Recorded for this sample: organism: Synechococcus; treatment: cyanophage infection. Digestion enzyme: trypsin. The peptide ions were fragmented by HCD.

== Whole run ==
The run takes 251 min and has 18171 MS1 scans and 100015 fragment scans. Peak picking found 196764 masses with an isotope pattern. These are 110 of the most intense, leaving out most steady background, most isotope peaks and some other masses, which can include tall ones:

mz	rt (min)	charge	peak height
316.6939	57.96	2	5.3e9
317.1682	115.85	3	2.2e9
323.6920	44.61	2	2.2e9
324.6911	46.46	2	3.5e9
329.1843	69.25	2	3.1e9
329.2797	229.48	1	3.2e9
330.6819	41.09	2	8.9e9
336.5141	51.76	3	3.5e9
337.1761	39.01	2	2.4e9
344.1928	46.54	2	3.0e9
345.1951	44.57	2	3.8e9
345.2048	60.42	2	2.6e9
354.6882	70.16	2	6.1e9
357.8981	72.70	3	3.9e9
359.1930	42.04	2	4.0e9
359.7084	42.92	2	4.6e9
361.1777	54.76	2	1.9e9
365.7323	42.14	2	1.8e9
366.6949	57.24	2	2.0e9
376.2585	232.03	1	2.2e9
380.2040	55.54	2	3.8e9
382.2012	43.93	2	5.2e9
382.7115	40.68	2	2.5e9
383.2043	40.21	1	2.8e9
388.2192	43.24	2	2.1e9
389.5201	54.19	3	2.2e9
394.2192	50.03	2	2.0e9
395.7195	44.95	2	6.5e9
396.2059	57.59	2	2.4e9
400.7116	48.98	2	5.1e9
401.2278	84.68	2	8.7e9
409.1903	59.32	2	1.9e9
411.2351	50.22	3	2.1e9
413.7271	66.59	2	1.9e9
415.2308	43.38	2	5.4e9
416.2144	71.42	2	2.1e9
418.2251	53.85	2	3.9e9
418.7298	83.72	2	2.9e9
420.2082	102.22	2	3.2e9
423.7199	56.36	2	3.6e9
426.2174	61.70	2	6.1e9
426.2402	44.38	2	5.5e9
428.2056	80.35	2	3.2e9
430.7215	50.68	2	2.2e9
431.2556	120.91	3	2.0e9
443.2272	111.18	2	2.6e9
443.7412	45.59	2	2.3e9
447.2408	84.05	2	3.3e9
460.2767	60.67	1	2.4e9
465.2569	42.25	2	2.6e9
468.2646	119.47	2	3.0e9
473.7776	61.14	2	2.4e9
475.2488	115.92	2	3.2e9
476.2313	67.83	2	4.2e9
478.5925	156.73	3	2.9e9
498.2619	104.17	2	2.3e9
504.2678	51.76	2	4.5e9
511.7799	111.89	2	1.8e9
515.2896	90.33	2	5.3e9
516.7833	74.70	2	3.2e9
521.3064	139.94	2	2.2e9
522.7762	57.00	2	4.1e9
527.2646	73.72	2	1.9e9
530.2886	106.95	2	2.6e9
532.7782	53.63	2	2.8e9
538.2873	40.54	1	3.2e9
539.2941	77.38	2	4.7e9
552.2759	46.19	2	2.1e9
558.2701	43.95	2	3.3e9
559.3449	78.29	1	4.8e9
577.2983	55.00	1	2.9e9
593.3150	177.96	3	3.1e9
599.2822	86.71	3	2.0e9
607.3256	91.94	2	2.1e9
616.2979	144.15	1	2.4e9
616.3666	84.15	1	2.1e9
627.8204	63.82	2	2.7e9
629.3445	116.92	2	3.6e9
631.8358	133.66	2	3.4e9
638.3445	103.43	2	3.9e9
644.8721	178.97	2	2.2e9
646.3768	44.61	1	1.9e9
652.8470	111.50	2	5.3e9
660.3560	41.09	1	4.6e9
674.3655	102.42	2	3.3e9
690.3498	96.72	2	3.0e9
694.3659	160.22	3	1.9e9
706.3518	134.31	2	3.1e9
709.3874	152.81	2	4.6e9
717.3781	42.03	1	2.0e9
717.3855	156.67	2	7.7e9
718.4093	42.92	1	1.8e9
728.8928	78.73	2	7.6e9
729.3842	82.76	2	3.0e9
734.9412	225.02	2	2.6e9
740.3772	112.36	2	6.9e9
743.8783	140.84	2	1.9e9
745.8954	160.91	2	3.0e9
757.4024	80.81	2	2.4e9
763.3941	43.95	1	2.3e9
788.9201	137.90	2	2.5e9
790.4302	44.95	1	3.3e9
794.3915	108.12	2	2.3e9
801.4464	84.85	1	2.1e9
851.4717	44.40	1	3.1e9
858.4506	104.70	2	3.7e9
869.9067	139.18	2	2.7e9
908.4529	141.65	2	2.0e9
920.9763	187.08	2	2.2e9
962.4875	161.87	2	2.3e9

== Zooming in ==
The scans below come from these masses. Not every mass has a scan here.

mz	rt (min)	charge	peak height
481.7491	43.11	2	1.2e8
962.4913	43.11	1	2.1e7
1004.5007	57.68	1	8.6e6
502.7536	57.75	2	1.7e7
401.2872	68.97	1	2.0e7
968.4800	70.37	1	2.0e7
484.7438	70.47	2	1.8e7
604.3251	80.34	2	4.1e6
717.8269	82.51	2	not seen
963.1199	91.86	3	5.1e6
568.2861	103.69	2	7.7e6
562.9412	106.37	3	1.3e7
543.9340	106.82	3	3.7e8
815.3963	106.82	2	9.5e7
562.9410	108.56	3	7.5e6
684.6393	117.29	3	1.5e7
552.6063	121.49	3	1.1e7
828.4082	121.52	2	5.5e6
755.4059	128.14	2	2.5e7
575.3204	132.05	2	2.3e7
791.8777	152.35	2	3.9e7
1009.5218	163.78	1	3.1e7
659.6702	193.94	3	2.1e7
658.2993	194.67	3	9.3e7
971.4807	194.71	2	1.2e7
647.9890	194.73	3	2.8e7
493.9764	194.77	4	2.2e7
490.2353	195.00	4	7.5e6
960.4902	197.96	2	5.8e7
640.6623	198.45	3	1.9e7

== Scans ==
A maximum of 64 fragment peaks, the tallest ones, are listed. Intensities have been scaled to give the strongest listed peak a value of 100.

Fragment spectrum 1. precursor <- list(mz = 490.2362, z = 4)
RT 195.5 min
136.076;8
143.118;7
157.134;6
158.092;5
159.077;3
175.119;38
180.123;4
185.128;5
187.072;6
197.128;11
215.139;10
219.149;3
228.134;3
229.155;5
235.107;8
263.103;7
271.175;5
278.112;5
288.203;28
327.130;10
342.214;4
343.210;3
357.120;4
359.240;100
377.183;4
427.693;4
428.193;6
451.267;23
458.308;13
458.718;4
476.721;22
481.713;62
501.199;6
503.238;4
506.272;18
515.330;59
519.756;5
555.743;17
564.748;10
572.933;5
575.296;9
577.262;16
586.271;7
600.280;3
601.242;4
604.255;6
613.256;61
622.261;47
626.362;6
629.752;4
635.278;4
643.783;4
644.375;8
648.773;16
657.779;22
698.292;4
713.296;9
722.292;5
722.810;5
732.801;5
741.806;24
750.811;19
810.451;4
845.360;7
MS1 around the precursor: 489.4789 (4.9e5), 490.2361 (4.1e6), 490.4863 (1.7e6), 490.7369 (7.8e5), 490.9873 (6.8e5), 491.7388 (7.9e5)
Ion assignments: 136.076 [immonium Y], 158.092 [y1-NH3], 175.119 [y1], 180.123 [y3 2+], 215.139 [a2], 228.134 [int(GVA)], 271.175 [y2-NH3], 288.203 [y2], 342.214 [y3-NH3], 359.240 [y3], 377.183 [int(YNV)], 458.308 [y4], 515.330 [y5], 626.362 [y6-H2O], 644.375 [y6]
Shortlist: {"EIATAYNVLDDAEGVALR with a calcium ion in place of two protons (+37.947 Da) (unlocalised)": "tentative"}

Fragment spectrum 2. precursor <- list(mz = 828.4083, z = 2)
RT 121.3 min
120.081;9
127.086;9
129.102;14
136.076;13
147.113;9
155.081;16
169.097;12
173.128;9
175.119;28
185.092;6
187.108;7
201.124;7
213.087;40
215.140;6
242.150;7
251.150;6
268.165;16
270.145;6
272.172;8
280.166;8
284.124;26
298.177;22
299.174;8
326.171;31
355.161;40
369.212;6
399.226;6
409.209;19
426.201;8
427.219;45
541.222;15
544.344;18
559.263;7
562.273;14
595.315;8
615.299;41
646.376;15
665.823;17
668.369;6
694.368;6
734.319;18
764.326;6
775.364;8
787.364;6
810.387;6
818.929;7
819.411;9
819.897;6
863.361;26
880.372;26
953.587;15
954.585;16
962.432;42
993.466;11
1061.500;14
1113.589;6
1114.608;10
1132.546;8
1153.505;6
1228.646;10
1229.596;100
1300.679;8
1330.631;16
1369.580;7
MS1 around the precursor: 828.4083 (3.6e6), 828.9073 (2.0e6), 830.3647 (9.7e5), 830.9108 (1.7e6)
Ion assignments: 136.076 [immonium Y], 169.097 [int(PA)], 175.119 [y1], 185.092 [a2], 213.087 [b2], 215.140 [int(IT)], 268.165 [int(PAV)], 270.145 [int(TPA)], 298.177 [a3], 326.171 [b3], 369.212 [int(GITP)], 399.226 [a4], 409.209 [b4-H2O], 427.219 [b4], 562.273 [y4], 615.299 [y11 2+], 665.823 [y12 2+], 734.319 [y6], 819.897 [p-NH3 2+], 863.361 [y7], 962.432 [y8], 1061.500 [y9], 1132.546 [y10], 1229.596 [y11], 1330.631 [y12]
Shortlist: {"[Delta:H(2)C(2)]-EGITPAVVEGDSYHR": "good"}

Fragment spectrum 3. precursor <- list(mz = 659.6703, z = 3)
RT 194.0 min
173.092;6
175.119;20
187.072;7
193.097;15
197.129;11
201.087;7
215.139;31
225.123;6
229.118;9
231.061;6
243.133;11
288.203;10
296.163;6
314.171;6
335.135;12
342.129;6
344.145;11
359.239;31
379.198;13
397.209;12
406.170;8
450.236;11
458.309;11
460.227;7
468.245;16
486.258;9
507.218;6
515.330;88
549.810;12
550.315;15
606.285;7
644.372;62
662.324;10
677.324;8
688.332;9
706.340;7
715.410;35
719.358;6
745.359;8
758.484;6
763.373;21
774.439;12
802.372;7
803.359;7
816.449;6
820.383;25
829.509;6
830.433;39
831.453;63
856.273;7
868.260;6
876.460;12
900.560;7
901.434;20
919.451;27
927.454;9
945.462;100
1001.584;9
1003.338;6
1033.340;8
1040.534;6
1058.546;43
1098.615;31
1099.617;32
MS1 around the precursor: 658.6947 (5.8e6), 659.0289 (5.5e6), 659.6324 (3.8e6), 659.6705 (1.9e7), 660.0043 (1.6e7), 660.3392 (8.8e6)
Ion assignments: -
Shortlist: no reliable match

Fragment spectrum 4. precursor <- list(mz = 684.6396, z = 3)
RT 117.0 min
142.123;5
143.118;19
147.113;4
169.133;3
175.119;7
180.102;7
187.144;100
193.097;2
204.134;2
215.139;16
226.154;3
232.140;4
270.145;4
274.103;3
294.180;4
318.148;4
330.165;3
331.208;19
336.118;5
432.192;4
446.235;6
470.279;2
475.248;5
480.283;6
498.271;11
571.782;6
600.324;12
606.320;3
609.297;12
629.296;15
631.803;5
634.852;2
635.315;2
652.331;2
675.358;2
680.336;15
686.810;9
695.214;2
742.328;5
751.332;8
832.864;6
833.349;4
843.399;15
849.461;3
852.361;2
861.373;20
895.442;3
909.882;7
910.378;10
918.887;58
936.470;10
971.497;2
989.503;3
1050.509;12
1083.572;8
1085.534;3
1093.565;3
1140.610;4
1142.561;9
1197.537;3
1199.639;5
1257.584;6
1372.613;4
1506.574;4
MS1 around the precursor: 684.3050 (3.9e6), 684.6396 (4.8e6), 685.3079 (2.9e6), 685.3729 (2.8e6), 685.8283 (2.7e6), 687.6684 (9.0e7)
Ion assignments: 175.119 [y1], 187.144 [a2], 215.139 [b2], 232.140 [y2], 330.165 [b3], 331.208 [y3], 336.118 [int(DGY)], 446.235 [y4], 571.782 [y10 2+], 609.297 [y5], 629.296 [y11 2+], 680.336 [y6], 686.810 [y12 2+], 742.328 [y13-H2O 2+], 751.332 [y13 2+], 832.864 [y14 2+], 843.399 [y7], 852.361 [y15-H2O 2+], 861.373 [y15 2+], 909.882 [y16-H2O 2+], 910.378 [b16 2+], 918.887 [y16 2+], 971.497 [y8], 1085.534 [y9], 1142.561 [y10], 1257.584 [y11], 1372.613 [y12]
Shortlist: {"TIDGYEDN[Deamidated]GNKYAYDVGR as its M+1 isotope": "good"}

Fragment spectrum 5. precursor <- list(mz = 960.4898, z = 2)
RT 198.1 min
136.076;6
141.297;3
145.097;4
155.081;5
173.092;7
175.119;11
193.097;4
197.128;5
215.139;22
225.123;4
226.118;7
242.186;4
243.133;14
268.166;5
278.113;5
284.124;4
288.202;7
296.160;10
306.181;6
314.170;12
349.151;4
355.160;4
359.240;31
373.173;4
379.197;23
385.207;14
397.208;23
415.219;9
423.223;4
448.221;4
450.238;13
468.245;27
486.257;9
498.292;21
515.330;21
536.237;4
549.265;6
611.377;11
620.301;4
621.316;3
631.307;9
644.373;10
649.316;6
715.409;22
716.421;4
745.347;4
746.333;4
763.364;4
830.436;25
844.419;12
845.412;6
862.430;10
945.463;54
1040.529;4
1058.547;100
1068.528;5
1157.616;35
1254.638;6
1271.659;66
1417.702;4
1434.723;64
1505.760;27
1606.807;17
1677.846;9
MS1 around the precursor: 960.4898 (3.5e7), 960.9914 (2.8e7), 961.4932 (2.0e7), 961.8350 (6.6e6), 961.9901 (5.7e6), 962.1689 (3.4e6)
Ion assignments: 136.076 [immonium Y], 145.097 [int(AT-CO)], 155.081 [int(AT-H2O)], 173.092 [int(AT)], 175.119 [y1], 215.139 [a2], 225.123 [b2-H2O], 243.133 [b2], 278.113 [int(YN)], 288.202 [y2], 296.160 [b3-H2O], 314.170 [b3], 349.151 [int(AYN)], 359.240 [y3], 397.208 [b4-H2O], 415.219 [b4], 448.221 [int(AYNV)], 468.245 [b5-H2O], 486.257 [b5], 515.330 [y5], 631.307 [b6-H2O], 644.373 [y6], 649.316 [b6], 715.409 [y7], 745.347 [b7-H2O], 746.333 [b7-NH3], 763.364 [b7], 830.436 [y8], 844.419 [b8-H2O], 845.412 [b8-NH3], 862.430 [b8], 945.463 [y9], 1040.529 [y10-H2O], 1058.547 [y10], 1157.616 [y11], 1254.638 [y12-NH3], 1271.659 [y12], 1417.702 [y13-NH3], 1434.723 [y13], 1505.760 [y14], 1606.807 [y15], 1677.846 [y16]
Shortlist: {"EIATAYNVLDDAEGVALR": "firm"}

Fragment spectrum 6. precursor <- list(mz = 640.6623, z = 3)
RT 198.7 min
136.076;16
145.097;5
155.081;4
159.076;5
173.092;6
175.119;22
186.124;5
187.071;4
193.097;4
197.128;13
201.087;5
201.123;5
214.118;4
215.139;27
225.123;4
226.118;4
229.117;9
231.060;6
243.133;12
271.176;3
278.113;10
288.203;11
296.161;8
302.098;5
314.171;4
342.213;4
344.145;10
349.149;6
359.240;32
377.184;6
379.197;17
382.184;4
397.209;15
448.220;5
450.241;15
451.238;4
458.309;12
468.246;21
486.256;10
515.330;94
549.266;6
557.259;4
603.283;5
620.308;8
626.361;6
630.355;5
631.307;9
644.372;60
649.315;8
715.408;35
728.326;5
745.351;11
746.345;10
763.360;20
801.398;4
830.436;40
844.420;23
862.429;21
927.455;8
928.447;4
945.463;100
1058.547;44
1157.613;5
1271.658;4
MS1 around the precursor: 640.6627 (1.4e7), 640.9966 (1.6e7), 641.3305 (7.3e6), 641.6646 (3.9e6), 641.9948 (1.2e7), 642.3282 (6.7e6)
The same neutral mass as scan 5, at another charge. Shared peaks include scan 5's y5, y6, y7, y8, y9, y10, y11 and y12.
Ion assignments: 136.076 [immonium Y], 145.097 [int(AT-CO)], 155.081 [int(AT-H2O)], 159.076 [int(DA-CO)], 173.092 [int(AT)], 175.119 [y1], 186.124 [int(NV-CO)], 187.071 [int(DA)], 201.087 [int(AE)], 201.123 [int(LD-CO)], 214.118 [int(NV)], 215.139 [a2], 225.123 [b2-H2O], 229.117 [int(LD)], 231.060 [int(DD)], 243.133 [b2], 271.176 [y2-NH3], 278.113 [int(YN)], 288.203 [y2], 296.161 [b3-H2O], 302.098 [int(DDA)], 314.171 [b3], 342.213 [y3-NH3], 344.145 [int(LDD)], 349.149 [int(AYN)], 359.240 [y3], 377.184 [int(YNV)], 397.209 [b4-H2O], 448.220 [int(AYNV)], 458.309 [y4], 468.246 [b5-H2O], 486.256 [b5], 515.330 [y5], 626.361 [y6-H2O], 631.307 [b6-H2O], 644.372 [y6], 649.315 [b6], 715.408 [y7], 745.351 [b7-H2O], 763.360 [b7], 830.436 [y8], 844.420 [b8-H2O], 862.429 [b8], 927.455 [y9-H2O], 945.463 [y9], 1058.547 [y10], 1157.613 [y11], 1271.658 [y12]
Shortlist: {"EIATAYNVLDDAEGVALR": "firm"}

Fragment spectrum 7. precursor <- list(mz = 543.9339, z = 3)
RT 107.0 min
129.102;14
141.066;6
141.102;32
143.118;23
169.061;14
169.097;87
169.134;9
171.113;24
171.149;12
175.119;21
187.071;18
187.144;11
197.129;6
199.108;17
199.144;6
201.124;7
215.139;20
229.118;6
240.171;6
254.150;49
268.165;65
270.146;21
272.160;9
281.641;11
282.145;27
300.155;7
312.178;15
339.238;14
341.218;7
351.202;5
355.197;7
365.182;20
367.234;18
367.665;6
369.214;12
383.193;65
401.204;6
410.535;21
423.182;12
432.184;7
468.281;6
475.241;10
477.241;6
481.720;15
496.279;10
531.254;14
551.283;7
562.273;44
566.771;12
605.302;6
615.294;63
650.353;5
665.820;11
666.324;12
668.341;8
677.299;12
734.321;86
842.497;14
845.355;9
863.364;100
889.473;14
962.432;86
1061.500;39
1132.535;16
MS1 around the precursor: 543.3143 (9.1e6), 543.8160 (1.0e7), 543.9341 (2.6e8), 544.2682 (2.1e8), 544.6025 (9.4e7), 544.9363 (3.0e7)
Relative to scan 2, the neutral mass is about 26.02 Da lighter. The peaks in common include scan 2's y4, y6, y7, y8, y9, y10, y11 2+ and y12 2+. Shifted by that mass: that scan's b2 to 187.071, b3 to 300.155, b4 to 401.204.
Ion assignments: 141.102 [int(PA-CO)], 143.118 [int(GI-CO)], 169.061 [b2-H2O], 169.097 [int(PA)], 171.113 [int(GI)], 171.149 [int(VV-CO)], 175.119 [y1], 187.071 [b2], 187.144 [int(IT-CO)], 197.129 [int(IT-H2O)], 199.108 [int(TP)], 199.144 [int(VV)], 201.124 [int(VE-CO)], 215.139 [int(IT)], 229.118 [int(VE)], 268.165 [int(PAV)], 270.146 [int(TPA)], 272.160 [a3], 281.641 [y4 2+], 282.145 [b3-H2O], 300.155 [b3], 312.178 [y2], 367.234 [int(PAVV)], 367.665 [y6 2+], 369.214 [int(GITP)], 383.193 [b4-H2O], 401.204 [b4], 423.182 [y7-H2O 2+], 432.184 [y7 2+], 475.241 [y3], 481.720 [y8 2+], 496.279 [int(PAVVE)], 531.254 [y9 2+], 551.283 [b6-H2O], 562.273 [y4], 566.771 [y10 2+], 615.294 [y11 2+], 650.353 [b7-H2O], 665.820 [y12 2+], 666.324 [y12 2+ M+1], 677.299 [y5], 734.321 [y6], 845.355 [y7-H2O], 863.364 [y7], 962.432 [y8], 1061.500 [y9], 1132.535 [y10]
Shortlist: {"EGITPAVVEGDSYHR": "firm"}

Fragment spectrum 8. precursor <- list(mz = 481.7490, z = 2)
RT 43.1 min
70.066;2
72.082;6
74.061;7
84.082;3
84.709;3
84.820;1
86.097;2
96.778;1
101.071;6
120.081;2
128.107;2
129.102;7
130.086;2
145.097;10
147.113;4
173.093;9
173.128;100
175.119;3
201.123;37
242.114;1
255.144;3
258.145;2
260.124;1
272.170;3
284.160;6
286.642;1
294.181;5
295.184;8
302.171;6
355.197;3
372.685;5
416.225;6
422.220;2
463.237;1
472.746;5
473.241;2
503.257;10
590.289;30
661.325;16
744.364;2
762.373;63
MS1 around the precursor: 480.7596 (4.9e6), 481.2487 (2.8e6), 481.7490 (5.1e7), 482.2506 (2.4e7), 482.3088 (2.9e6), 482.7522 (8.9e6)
Ion assignments: 70.066 [immonium P], 72.082 [immonium V], 74.061 [a1], 145.097 [int(TA-CO)], 173.093 [int(TA)], 173.128 [a2], 175.119 [y1], 201.123 [b2], 242.114 [int(GSP)], 255.144 [y2-NH3], 260.124 [int(TAS)], 272.170 [y2], 284.160 [b3-H2O], 286.642 [y6-H2O 2+], 302.171 [b3], 355.197 [b4-H2O], 372.685 [y8-H2O 2+], 416.225 [y4], 422.220 [y9-H2O 2+], 472.746 [p-H2O 2+], 503.257 [y5], 590.289 [y6], 661.325 [y7], 744.364 [y8-H2O], 762.373 [y8]
Shortlist: {"TVTASSGSPR": "firm"}

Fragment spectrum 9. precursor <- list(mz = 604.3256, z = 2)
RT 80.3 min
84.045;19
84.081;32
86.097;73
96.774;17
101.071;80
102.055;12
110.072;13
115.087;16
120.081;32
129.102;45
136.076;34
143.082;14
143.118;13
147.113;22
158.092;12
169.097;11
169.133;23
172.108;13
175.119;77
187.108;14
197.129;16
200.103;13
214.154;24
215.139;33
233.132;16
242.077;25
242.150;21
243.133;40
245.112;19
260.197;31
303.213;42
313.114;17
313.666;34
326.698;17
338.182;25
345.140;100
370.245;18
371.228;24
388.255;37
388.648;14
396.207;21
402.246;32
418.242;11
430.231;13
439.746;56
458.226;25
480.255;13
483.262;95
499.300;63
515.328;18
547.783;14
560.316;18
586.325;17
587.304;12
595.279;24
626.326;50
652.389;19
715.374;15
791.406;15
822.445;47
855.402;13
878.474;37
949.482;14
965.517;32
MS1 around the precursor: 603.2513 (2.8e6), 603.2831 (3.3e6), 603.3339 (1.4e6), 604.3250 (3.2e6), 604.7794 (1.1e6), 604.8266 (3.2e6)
Ion assignments: 84.045 [immonium E-H2O], 86.097 [immonium L/I], 102.055 [immonium E], 110.072 [immonium H], 158.092 [y1-NH3], 175.119 [y1], 215.139 [a2], 242.150 [int(IGA)], 243.133 [b2], 326.698 [y6 2+], 402.246 [y4], 439.746 [y8 2+], 483.262 [y9 2+], 515.328 [y5], 547.783 [y10 2+], 652.389 [y6], 965.517 [y9]
Shortlist: {"LESPEHIGAVR": "firm"}

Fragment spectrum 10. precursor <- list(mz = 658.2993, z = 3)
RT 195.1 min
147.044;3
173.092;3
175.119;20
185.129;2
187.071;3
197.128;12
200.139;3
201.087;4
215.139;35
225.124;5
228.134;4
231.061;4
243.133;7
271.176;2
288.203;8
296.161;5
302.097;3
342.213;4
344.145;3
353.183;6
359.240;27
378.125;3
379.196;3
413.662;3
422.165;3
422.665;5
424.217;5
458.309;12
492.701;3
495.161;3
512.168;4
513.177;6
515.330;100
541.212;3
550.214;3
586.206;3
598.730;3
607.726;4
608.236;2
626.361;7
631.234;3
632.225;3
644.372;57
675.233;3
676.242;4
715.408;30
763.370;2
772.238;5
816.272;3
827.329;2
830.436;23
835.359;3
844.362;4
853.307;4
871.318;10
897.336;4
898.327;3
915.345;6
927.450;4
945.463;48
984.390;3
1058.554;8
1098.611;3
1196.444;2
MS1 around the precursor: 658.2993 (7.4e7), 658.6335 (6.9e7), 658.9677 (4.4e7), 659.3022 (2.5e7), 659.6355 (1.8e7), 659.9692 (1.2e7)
Compared with scan 6, the neutral mass is about 52.91 Da heavier. Recurring here: that scan's y3, y4, y5, y6, y7, y8, y9 and y10. Shifted by that mass: that scan's b7 to 816.272, b8 to 915.345.
Ion assignments: 173.092 [int(AT)], 175.119 [y1], 185.129 [int(IA)], 187.071 [int(DA)], 201.087 [int(AE)], 228.134 [int(GVA)], 231.061 [int(DD)], 271.176 [y2-NH3], 288.203 [y2], 302.097 [int(DDA)], 342.213 [y3-NH3], 344.145 [int(LDD)], 359.240 [y3], 458.309 [y4], 515.330 [y5], 626.361 [y6-H2O], 644.372 [y6], 715.408 [y7], 816.272 [b7], 830.436 [y8], 897.336 [b8-H2O], 915.345 [b8], 927.450 [y9-H2O], 945.463 [y9], 1058.554 [y10]
Shortlist: {"EIATAYNVLDDAEGVALR + an iron(III) ion in place of three protons (+52.911 Da) (site open)": "good"}

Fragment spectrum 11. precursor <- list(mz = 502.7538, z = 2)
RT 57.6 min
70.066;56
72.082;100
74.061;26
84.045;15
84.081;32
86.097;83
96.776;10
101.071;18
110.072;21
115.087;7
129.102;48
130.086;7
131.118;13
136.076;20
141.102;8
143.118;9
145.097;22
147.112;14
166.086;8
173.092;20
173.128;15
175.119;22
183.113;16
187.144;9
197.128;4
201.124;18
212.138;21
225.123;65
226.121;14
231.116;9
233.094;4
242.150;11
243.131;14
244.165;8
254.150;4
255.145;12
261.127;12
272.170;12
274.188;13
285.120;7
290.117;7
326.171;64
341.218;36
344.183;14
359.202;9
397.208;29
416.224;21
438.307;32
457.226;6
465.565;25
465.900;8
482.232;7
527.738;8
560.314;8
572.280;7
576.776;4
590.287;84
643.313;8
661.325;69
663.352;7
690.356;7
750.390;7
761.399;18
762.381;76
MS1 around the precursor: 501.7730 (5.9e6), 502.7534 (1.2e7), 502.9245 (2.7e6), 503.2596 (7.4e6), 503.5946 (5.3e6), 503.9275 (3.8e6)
Compared with scan 8, this peptide measures about 42.01 Da heavier. Recurring here: scan 8's y1, y2, y4, y6, y7 and y8. Shifted by that mass: that scan's b2 to 243.131, b3 to 344.183.
Ion assignments: 70.066 [immonium P], 72.082 [immonium V], 74.061 [immonium T], 145.097 [int(TA-CO)], 173.092 [int(TA)], 173.128 [int(VT-CO)], 175.119 [y1], 183.113 [int(VT-H2O)], 201.124 [int(VT)], 225.123 [b2-H2O], 243.131 [b2], 255.145 [y2-NH3], 272.170 [y2], 326.171 [b3-H2O], 344.183 [b3], 359.202 [y3], 397.208 [b4-H2O], 416.224 [y4], 572.280 [y6-H2O], 590.287 [y6], 643.313 [y7-H2O], 661.325 [y7], 762.381 [y8]
Shortlist: {"[Acetyl]-TVTASSGSPR": "firm"}

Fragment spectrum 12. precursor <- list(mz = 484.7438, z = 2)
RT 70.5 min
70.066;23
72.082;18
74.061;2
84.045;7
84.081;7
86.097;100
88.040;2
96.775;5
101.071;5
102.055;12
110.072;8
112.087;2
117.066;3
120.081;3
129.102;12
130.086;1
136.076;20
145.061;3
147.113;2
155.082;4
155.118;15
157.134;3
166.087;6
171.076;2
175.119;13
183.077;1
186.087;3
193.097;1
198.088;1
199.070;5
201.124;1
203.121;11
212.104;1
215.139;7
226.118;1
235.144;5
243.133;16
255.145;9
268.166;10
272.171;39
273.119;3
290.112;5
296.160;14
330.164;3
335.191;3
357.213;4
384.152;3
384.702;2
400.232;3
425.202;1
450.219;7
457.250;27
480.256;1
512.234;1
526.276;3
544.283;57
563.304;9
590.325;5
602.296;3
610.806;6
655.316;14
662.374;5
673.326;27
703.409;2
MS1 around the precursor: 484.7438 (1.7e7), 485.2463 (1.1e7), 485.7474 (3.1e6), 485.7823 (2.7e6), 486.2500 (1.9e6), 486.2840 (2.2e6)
Ion assignments: 70.066 [immonium P], 84.045 [a1], 86.097 [immonium L/I], 101.071 [immonium Q], 102.055 [immonium E], 112.087 [immonium R-NH3], 117.066 [int(SG-CO)], 145.061 [int(SG)], 155.082 [a2], 175.119 [y1], 183.077 [b2], 186.087 [int(GQ)], 215.139 [int(LE-CO)], 226.118 [int(QP)], 243.133 [int(LE)], 255.145 [y2-NH3], 268.166 [a3], 272.171 [y2], 273.119 [int(SGQ)], 296.160 [b3], 330.164 [int(LES)], 384.702 [y7-H2O 2+], 400.232 [y3], 425.202 [b4], 457.250 [y4], 512.234 [b5], 526.276 [y5-H2O], 544.283 [y5], 655.316 [y6-H2O], 673.326 [y6]
Shortlist: {"[Gln->pyro-Glu]-QALESGQPR": "firm"}

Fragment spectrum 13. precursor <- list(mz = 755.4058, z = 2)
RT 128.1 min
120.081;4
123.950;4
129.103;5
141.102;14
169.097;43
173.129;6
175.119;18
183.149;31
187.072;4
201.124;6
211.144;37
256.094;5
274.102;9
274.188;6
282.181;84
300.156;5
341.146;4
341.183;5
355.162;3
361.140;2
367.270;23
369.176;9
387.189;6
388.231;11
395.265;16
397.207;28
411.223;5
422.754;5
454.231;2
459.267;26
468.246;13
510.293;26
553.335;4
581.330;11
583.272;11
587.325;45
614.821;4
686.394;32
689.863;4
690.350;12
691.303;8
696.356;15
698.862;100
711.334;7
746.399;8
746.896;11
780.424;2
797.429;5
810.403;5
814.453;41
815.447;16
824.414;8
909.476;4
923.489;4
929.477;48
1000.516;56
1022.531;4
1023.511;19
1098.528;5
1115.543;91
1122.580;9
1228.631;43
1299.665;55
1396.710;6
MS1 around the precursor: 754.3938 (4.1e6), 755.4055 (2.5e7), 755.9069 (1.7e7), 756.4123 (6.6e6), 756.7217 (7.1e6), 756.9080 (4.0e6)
Ion assignments: 141.102 [int(PA-CO)], 169.097 [int(PA)], 175.119 [y1], 183.149 [a2], 187.072 [int(DA)], 211.144 [b2], 274.188 [y2], 282.181 [b3], 300.156 [int(ALD)], 367.270 [a4], 388.231 [y3], 395.265 [b4], 397.207 [int(PALD)], 459.267 [y4], 468.246 [int(PALDA)], 510.293 [b5], 553.335 [a6], 581.330 [b6], 583.272 [int(PALDAD)], 587.325 [y5], 614.821 [y11 2+], 686.394 [y6], 689.863 [y13-H2O 2+], 690.350 [y13-NH3 2+], 696.356 [b7], 698.862 [y13 2+], 746.399 [p-H2O 2+], 746.896 [p-NH3 2+], 797.429 [y7-NH3], 814.453 [y7], 824.414 [b8], 923.489 [b9], 929.477 [y8], 1000.516 [y9], 1115.543 [y10], 1122.580 [b11], 1228.631 [y11], 1299.665 [y12], 1396.710 [y13]
Shortlist: {"LPALDADQVQANVR": "firm"}

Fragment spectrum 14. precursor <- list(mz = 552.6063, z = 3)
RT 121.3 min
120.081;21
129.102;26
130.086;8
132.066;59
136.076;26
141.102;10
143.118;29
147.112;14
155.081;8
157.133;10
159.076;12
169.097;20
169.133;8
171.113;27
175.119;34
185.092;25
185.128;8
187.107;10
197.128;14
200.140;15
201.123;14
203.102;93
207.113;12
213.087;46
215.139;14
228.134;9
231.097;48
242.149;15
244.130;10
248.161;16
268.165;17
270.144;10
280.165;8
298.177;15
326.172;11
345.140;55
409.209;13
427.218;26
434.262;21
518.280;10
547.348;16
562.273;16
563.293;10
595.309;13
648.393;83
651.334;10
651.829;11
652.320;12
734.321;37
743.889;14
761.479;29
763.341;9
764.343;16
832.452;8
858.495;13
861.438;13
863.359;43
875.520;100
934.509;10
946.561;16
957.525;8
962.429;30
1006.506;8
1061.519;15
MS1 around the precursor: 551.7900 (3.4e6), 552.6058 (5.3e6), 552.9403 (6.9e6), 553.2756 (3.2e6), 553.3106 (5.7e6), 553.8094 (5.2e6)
The same neutral mass as scan 2, at another charge and at about the same time. The peaks in common include that scan's b2, b3, b4, y1, y4, y6, y7 and y8.
Ion assignments: 136.076 [immonium Y], 175.119 [y1], 185.092 [a2], 213.087 [b2], 268.165 [int(PAV)], 270.144 [int(TPA)], 298.177 [a3], 326.172 [b3], 409.209 [b4-H2O], 427.218 [b4], 562.273 [y4], 595.309 [b6], 734.321 [y6], 863.359 [y7], 962.429 [y8]
Shortlist: {"[Delta:H(2)C(2)]-EGITPAVVEGDSYHR": "good"}

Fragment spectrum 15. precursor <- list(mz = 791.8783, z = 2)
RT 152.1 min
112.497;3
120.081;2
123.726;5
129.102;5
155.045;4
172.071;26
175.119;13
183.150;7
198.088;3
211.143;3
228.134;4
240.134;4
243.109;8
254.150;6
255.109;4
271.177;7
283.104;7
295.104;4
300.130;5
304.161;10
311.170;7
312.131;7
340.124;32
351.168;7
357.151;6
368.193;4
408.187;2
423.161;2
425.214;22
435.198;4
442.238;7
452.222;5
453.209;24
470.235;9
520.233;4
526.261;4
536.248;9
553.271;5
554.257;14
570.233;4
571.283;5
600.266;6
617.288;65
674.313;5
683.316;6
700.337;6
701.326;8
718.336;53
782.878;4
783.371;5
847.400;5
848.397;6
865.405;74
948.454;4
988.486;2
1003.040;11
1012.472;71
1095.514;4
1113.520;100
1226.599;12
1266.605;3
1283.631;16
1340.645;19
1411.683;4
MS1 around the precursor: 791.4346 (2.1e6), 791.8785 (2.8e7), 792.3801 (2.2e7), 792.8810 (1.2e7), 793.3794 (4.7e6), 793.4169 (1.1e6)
Ion assignments: 120.081 [immonium F], 155.045 [b2-NH3], 172.071 [b2], 175.119 [y1], 228.134 [int(GGL)], 243.109 [b3], 283.104 [b4-NH3], 300.130 [b4], 304.161 [y2], 340.124 [b5-NH3], 357.151 [b5], 442.238 [a6], 452.222 [b6-H2O], 453.209 [b6-NH3], 470.235 [b6], 520.233 [y4], 553.271 [b7-H2O], 554.257 [b7-NH3], 571.283 [b7], 600.266 [y5-NH3], 617.288 [y5], 700.337 [b8-H2O], 701.326 [b8-NH3], 718.336 [y6], 782.878 [p-H2O 2+], 783.371 [p-NH3 2+], 848.397 [b9-NH3], 948.454 [b10-H2O], 1012.472 [y8], 1095.514 [y9-H2O], 1113.520 [y9], 1226.599 [y10], 1266.605 [y11-NH3], 1283.631 [y11], 1340.645 [y12], 1411.683 [y13]
Shortlist: {"GNAGGLTFFTPSEER": "firm"}

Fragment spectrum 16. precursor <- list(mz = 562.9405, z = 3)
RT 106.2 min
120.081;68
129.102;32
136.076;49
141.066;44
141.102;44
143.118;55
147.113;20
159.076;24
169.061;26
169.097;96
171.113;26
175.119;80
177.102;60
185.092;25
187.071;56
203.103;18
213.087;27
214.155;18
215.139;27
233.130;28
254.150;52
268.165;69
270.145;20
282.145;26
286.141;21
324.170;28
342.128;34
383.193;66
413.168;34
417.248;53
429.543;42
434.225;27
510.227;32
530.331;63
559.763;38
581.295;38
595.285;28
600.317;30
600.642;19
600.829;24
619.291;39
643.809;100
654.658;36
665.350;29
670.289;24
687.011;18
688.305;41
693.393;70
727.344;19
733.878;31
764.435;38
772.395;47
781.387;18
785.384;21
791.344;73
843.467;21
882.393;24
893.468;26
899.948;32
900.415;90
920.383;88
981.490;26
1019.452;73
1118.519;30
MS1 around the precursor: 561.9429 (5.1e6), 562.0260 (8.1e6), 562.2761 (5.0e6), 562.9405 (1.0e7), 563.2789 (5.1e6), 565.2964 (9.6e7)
Compared with scan 7, the neutral mass is about 57.02 Da heavier. The peaks in common include scan 7's b2 and y1. Moved by the same mass, divided by the ion's charge: scan 7's y4 to 619.291, y6 to 791.344, y7 to 920.383, y8 to 1019.452, y8 2+ to 510.227.
Ion assignments: 136.076 [immonium Y], 159.076 [a2], 169.061 [b2-H2O], 175.119 [y1], 187.071 [b2], 268.165 [int(PAV)], 270.145 [int(TPA)], 282.145 [b3-H2O], 286.141 [int(VEG)], 383.193 [b4-H2O], 510.227 [y8 2+], 559.763 [y9 2+], 595.285 [y10 2+], 619.291 [y4], 643.809 [y11 2+], 791.344 [y6], 920.383 [y7], 1019.452 [y8], 1118.519 [y9]
Shortlist: {"EGITPAVVEGDSYH[Carbamidomethyl]R": "fair"}

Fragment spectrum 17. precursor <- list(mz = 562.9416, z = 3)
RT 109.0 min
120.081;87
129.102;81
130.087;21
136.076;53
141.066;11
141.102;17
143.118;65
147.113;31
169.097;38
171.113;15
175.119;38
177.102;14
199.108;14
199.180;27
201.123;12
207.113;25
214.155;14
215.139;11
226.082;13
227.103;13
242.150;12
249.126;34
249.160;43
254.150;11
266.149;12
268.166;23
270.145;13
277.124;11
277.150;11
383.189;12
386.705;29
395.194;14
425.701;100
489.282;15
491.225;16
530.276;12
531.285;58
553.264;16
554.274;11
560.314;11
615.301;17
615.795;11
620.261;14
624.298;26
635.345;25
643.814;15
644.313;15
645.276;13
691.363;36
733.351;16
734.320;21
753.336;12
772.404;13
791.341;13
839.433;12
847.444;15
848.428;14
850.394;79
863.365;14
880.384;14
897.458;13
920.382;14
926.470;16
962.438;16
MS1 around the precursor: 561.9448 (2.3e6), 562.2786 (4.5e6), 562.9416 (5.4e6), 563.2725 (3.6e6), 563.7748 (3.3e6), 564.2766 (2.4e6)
Ion assignments: 136.076 [immonium Y], 175.119 [y1], 383.189 [b4-H2O], 643.814 [y11 2+], 644.313 [y11 2+ M+1], 734.320 [y5], 791.341 [y6], 920.382 [y7]
Shortlist: {"EGITPAVVEGDSYH[Carbamidomethyl]R": "speculative", "E[Carbamidomethyl]GITPAVVEGDSYHR": "speculative", "[Carbamidomethyl]-EGITPAVVEGDSYHR": "speculative"}
The doubt is over which residue is modified.

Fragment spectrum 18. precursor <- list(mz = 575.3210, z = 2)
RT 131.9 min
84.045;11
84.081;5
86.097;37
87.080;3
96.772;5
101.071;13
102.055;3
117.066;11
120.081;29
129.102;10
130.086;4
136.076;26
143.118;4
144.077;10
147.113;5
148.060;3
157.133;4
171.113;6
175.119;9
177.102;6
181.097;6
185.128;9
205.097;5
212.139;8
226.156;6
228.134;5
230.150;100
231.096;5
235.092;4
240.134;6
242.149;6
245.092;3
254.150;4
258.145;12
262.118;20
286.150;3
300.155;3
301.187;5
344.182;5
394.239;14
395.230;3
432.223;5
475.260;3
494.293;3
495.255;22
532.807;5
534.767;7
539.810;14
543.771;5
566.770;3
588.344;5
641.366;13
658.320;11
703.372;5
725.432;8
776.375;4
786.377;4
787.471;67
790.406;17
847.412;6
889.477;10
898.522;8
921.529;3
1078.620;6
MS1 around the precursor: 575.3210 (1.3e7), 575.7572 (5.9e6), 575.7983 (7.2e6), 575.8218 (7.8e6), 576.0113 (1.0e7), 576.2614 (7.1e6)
Ion assignments: -
Shortlist: unidentified

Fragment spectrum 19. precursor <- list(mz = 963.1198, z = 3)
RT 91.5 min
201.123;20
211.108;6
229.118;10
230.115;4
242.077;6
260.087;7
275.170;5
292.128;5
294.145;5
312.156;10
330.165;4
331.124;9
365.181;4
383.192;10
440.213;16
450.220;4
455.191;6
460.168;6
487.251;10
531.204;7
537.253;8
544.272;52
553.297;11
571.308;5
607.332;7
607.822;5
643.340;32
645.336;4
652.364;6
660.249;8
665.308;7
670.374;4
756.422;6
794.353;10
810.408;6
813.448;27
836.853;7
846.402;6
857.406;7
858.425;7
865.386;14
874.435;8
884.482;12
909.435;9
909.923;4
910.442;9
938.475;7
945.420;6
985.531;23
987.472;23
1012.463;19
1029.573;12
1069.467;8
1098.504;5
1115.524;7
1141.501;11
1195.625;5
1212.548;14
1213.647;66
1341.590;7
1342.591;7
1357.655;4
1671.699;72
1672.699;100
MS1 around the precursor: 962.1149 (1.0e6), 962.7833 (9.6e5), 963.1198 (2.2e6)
Ion assignments: -
Shortlist: no confident match

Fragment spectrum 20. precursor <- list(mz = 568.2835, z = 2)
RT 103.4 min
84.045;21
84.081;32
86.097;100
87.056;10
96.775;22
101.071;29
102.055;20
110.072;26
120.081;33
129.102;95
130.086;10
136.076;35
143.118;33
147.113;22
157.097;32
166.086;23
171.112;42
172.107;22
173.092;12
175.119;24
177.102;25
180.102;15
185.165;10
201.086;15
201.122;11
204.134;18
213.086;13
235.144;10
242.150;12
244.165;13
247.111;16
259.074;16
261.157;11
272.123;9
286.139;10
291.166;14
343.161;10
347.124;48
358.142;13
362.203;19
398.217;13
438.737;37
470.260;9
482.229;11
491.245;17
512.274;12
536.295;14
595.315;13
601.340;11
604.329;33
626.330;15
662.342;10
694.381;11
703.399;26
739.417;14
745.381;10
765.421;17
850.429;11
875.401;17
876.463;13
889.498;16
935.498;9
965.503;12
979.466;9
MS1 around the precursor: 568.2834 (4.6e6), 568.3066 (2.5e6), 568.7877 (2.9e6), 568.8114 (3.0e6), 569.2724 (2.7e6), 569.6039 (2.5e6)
Ion assignments: 84.045 [immonium E-H2O], 84.081 [immonium K-NH3], 86.097 [immonium L/I], 102.055 [immonium E], 129.102 [a2], 130.086 [y1-NH3], 147.113 [y1], 157.097 [b2], 204.134 [y2], 286.139 [b3], 291.166 [y3], 362.203 [y4], 491.245 [y5], 604.329 [y6], 703.399 [y7], 850.429 [y8]
Shortlist: {"GVEM[Oxidation]VLEASGK": "good"}
Looks chimeric with: VAAEAVLSM[Oxidation]TK [z=2] - 171.112 [b2], 242.150 [b3], 482.229 [y4], 595.315 [y5], 694.381 [y6], 765.421 [y7]

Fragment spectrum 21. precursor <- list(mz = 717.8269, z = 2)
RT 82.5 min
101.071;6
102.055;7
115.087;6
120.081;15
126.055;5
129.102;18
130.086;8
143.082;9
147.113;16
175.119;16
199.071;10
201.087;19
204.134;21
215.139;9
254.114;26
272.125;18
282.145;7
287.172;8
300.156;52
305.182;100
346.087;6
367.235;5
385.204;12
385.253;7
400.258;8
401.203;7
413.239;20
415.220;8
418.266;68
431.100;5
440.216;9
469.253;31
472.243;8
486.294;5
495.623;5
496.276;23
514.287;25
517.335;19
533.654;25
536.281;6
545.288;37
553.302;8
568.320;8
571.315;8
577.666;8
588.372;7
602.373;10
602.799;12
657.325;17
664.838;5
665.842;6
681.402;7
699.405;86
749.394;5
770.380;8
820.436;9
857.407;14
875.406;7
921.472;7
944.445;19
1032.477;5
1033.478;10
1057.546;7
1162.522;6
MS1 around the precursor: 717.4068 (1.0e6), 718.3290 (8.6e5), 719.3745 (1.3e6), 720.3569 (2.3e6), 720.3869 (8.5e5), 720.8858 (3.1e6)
Ion assignments: 120.081 [immonium F], 129.102 [y1-H2O], 130.086 [y1-NH3], 147.113 [y1], 346.087 [b3], 536.281 [y10-H2O 2+], 545.288 [y10 2+], 602.799 [y11 2+], 749.394 [y6], 820.436 [y7], 921.472 [y8]
Shortlist: {"N[Deamidated]DDPATASRPFDK": "fair"}

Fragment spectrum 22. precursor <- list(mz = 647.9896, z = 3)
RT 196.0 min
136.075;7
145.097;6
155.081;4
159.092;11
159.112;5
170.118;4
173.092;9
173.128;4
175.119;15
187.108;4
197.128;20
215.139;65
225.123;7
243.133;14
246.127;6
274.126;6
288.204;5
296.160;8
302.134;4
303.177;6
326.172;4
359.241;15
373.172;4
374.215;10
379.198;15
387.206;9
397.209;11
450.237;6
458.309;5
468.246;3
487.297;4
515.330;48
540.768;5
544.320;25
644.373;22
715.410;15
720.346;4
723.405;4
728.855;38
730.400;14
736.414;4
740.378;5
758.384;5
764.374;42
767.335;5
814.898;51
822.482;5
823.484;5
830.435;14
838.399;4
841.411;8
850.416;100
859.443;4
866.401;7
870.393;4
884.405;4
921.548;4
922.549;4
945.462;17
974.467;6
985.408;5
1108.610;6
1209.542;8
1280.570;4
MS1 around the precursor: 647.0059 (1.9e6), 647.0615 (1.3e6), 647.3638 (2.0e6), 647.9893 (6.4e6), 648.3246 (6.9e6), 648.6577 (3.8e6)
Against scan 6, the neutral mass is about 21.98 Da heavier. Shared peaks include scan 6's y1, y2, y3, y4, y5, y6, y7 and y8.
Ion assignments: 136.075 [immonium Y], 145.097 [int(AT-CO)], 155.081 [int(AT-H2O)], 173.092 [int(AT)], 175.119 [y1], 215.139 [a2], 225.123 [b2-H2O], 243.133 [b2], 288.204 [y2], 296.160 [b3-H2O], 359.241 [y3], 397.209 [b4-H2O], 458.309 [y4], 468.246 [b5-H2O], 515.330 [y5], 540.768 [y10 2+], 644.373 [y6], 715.410 [y7], 720.346 [y13-NH3 2+], 728.855 [y13 2+], 764.374 [y14 2+], 814.898 [y15 2+], 830.435 [y8], 841.411 [y16-H2O 2+], 850.416 [y16 2+], 1209.542 [b11-H2O], 1280.570 [b12-H2O]
Shortlist: {"EIATAYNVLDDAEGVALR, carrying a sodium ion in place of a proton (+21.982 Da) at an undetermined site": "good"}

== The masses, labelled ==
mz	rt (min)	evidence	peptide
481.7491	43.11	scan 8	TVTASSGSPR
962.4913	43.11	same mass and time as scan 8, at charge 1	TVTASSGSPR
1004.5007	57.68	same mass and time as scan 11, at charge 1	[Acetyl]-TVTASSGSPR
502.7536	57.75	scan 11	[Acetyl]-TVTASSGSPR
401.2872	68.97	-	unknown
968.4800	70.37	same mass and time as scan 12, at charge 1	[Gln->pyro-Glu]-QALESGQPR
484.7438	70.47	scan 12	[Gln->pyro-Glu]-QALESGQPR
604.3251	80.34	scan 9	LESPEHIGAVR
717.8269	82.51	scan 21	N[Deamidated]DDPATASRPFDK (uncertain)
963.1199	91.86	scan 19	unknown
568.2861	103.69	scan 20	GVEM[Oxidation]VLEASGK
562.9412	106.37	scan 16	EGITPAVVEGDSYH[Carbamidomethyl]R (uncertain)
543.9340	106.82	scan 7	EGITPAVVEGDSYHR
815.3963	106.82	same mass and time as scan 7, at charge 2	EGITPAVVEGDSYHR
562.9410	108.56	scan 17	EGITPAVVEGDSYH[Carbamidomethyl]R (only a guess)
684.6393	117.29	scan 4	TIDGYEDN[Deamidated]GNKYAYDVGR as its M+1 isotope
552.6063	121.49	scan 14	[Delta:H(2)C(2)]-EGITPAVVEGDSYHR
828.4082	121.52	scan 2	[Delta:H(2)C(2)]-EGITPAVVEGDSYHR
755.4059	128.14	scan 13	LPALDADQVQANVR
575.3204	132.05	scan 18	unknown
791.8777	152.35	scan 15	GNAGGLTFFTPSEER
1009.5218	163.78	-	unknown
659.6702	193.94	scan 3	unknown
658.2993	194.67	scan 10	EIATAYNVLDDAEGVALR with an iron(III) ion in place of three protons (+52.911 Da) (unlocalised)
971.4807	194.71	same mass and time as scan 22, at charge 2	EIATAYNVLDDAEGVALR and a sodium ion in place of a proton (+21.982 Da), position not fixed by the fragments
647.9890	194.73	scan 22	EIATAYNVLDDAEGVALR with a sodium ion in place of a proton (+21.982 Da) (unlocalised)
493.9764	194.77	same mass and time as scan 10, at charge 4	EIATAYNVLDDAEGVALR with an iron(III) ion in place of three protons (+52.911 Da) (unlocalised)
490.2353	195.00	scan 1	EIATAYNVLDDAEGVALR with a calcium ion in place of two protons (+37.947 Da); the site is not settled (only a guess)
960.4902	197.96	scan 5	EIATAYNVLDDAEGVALR
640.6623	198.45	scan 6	EIATAYNVLDDAEGVALR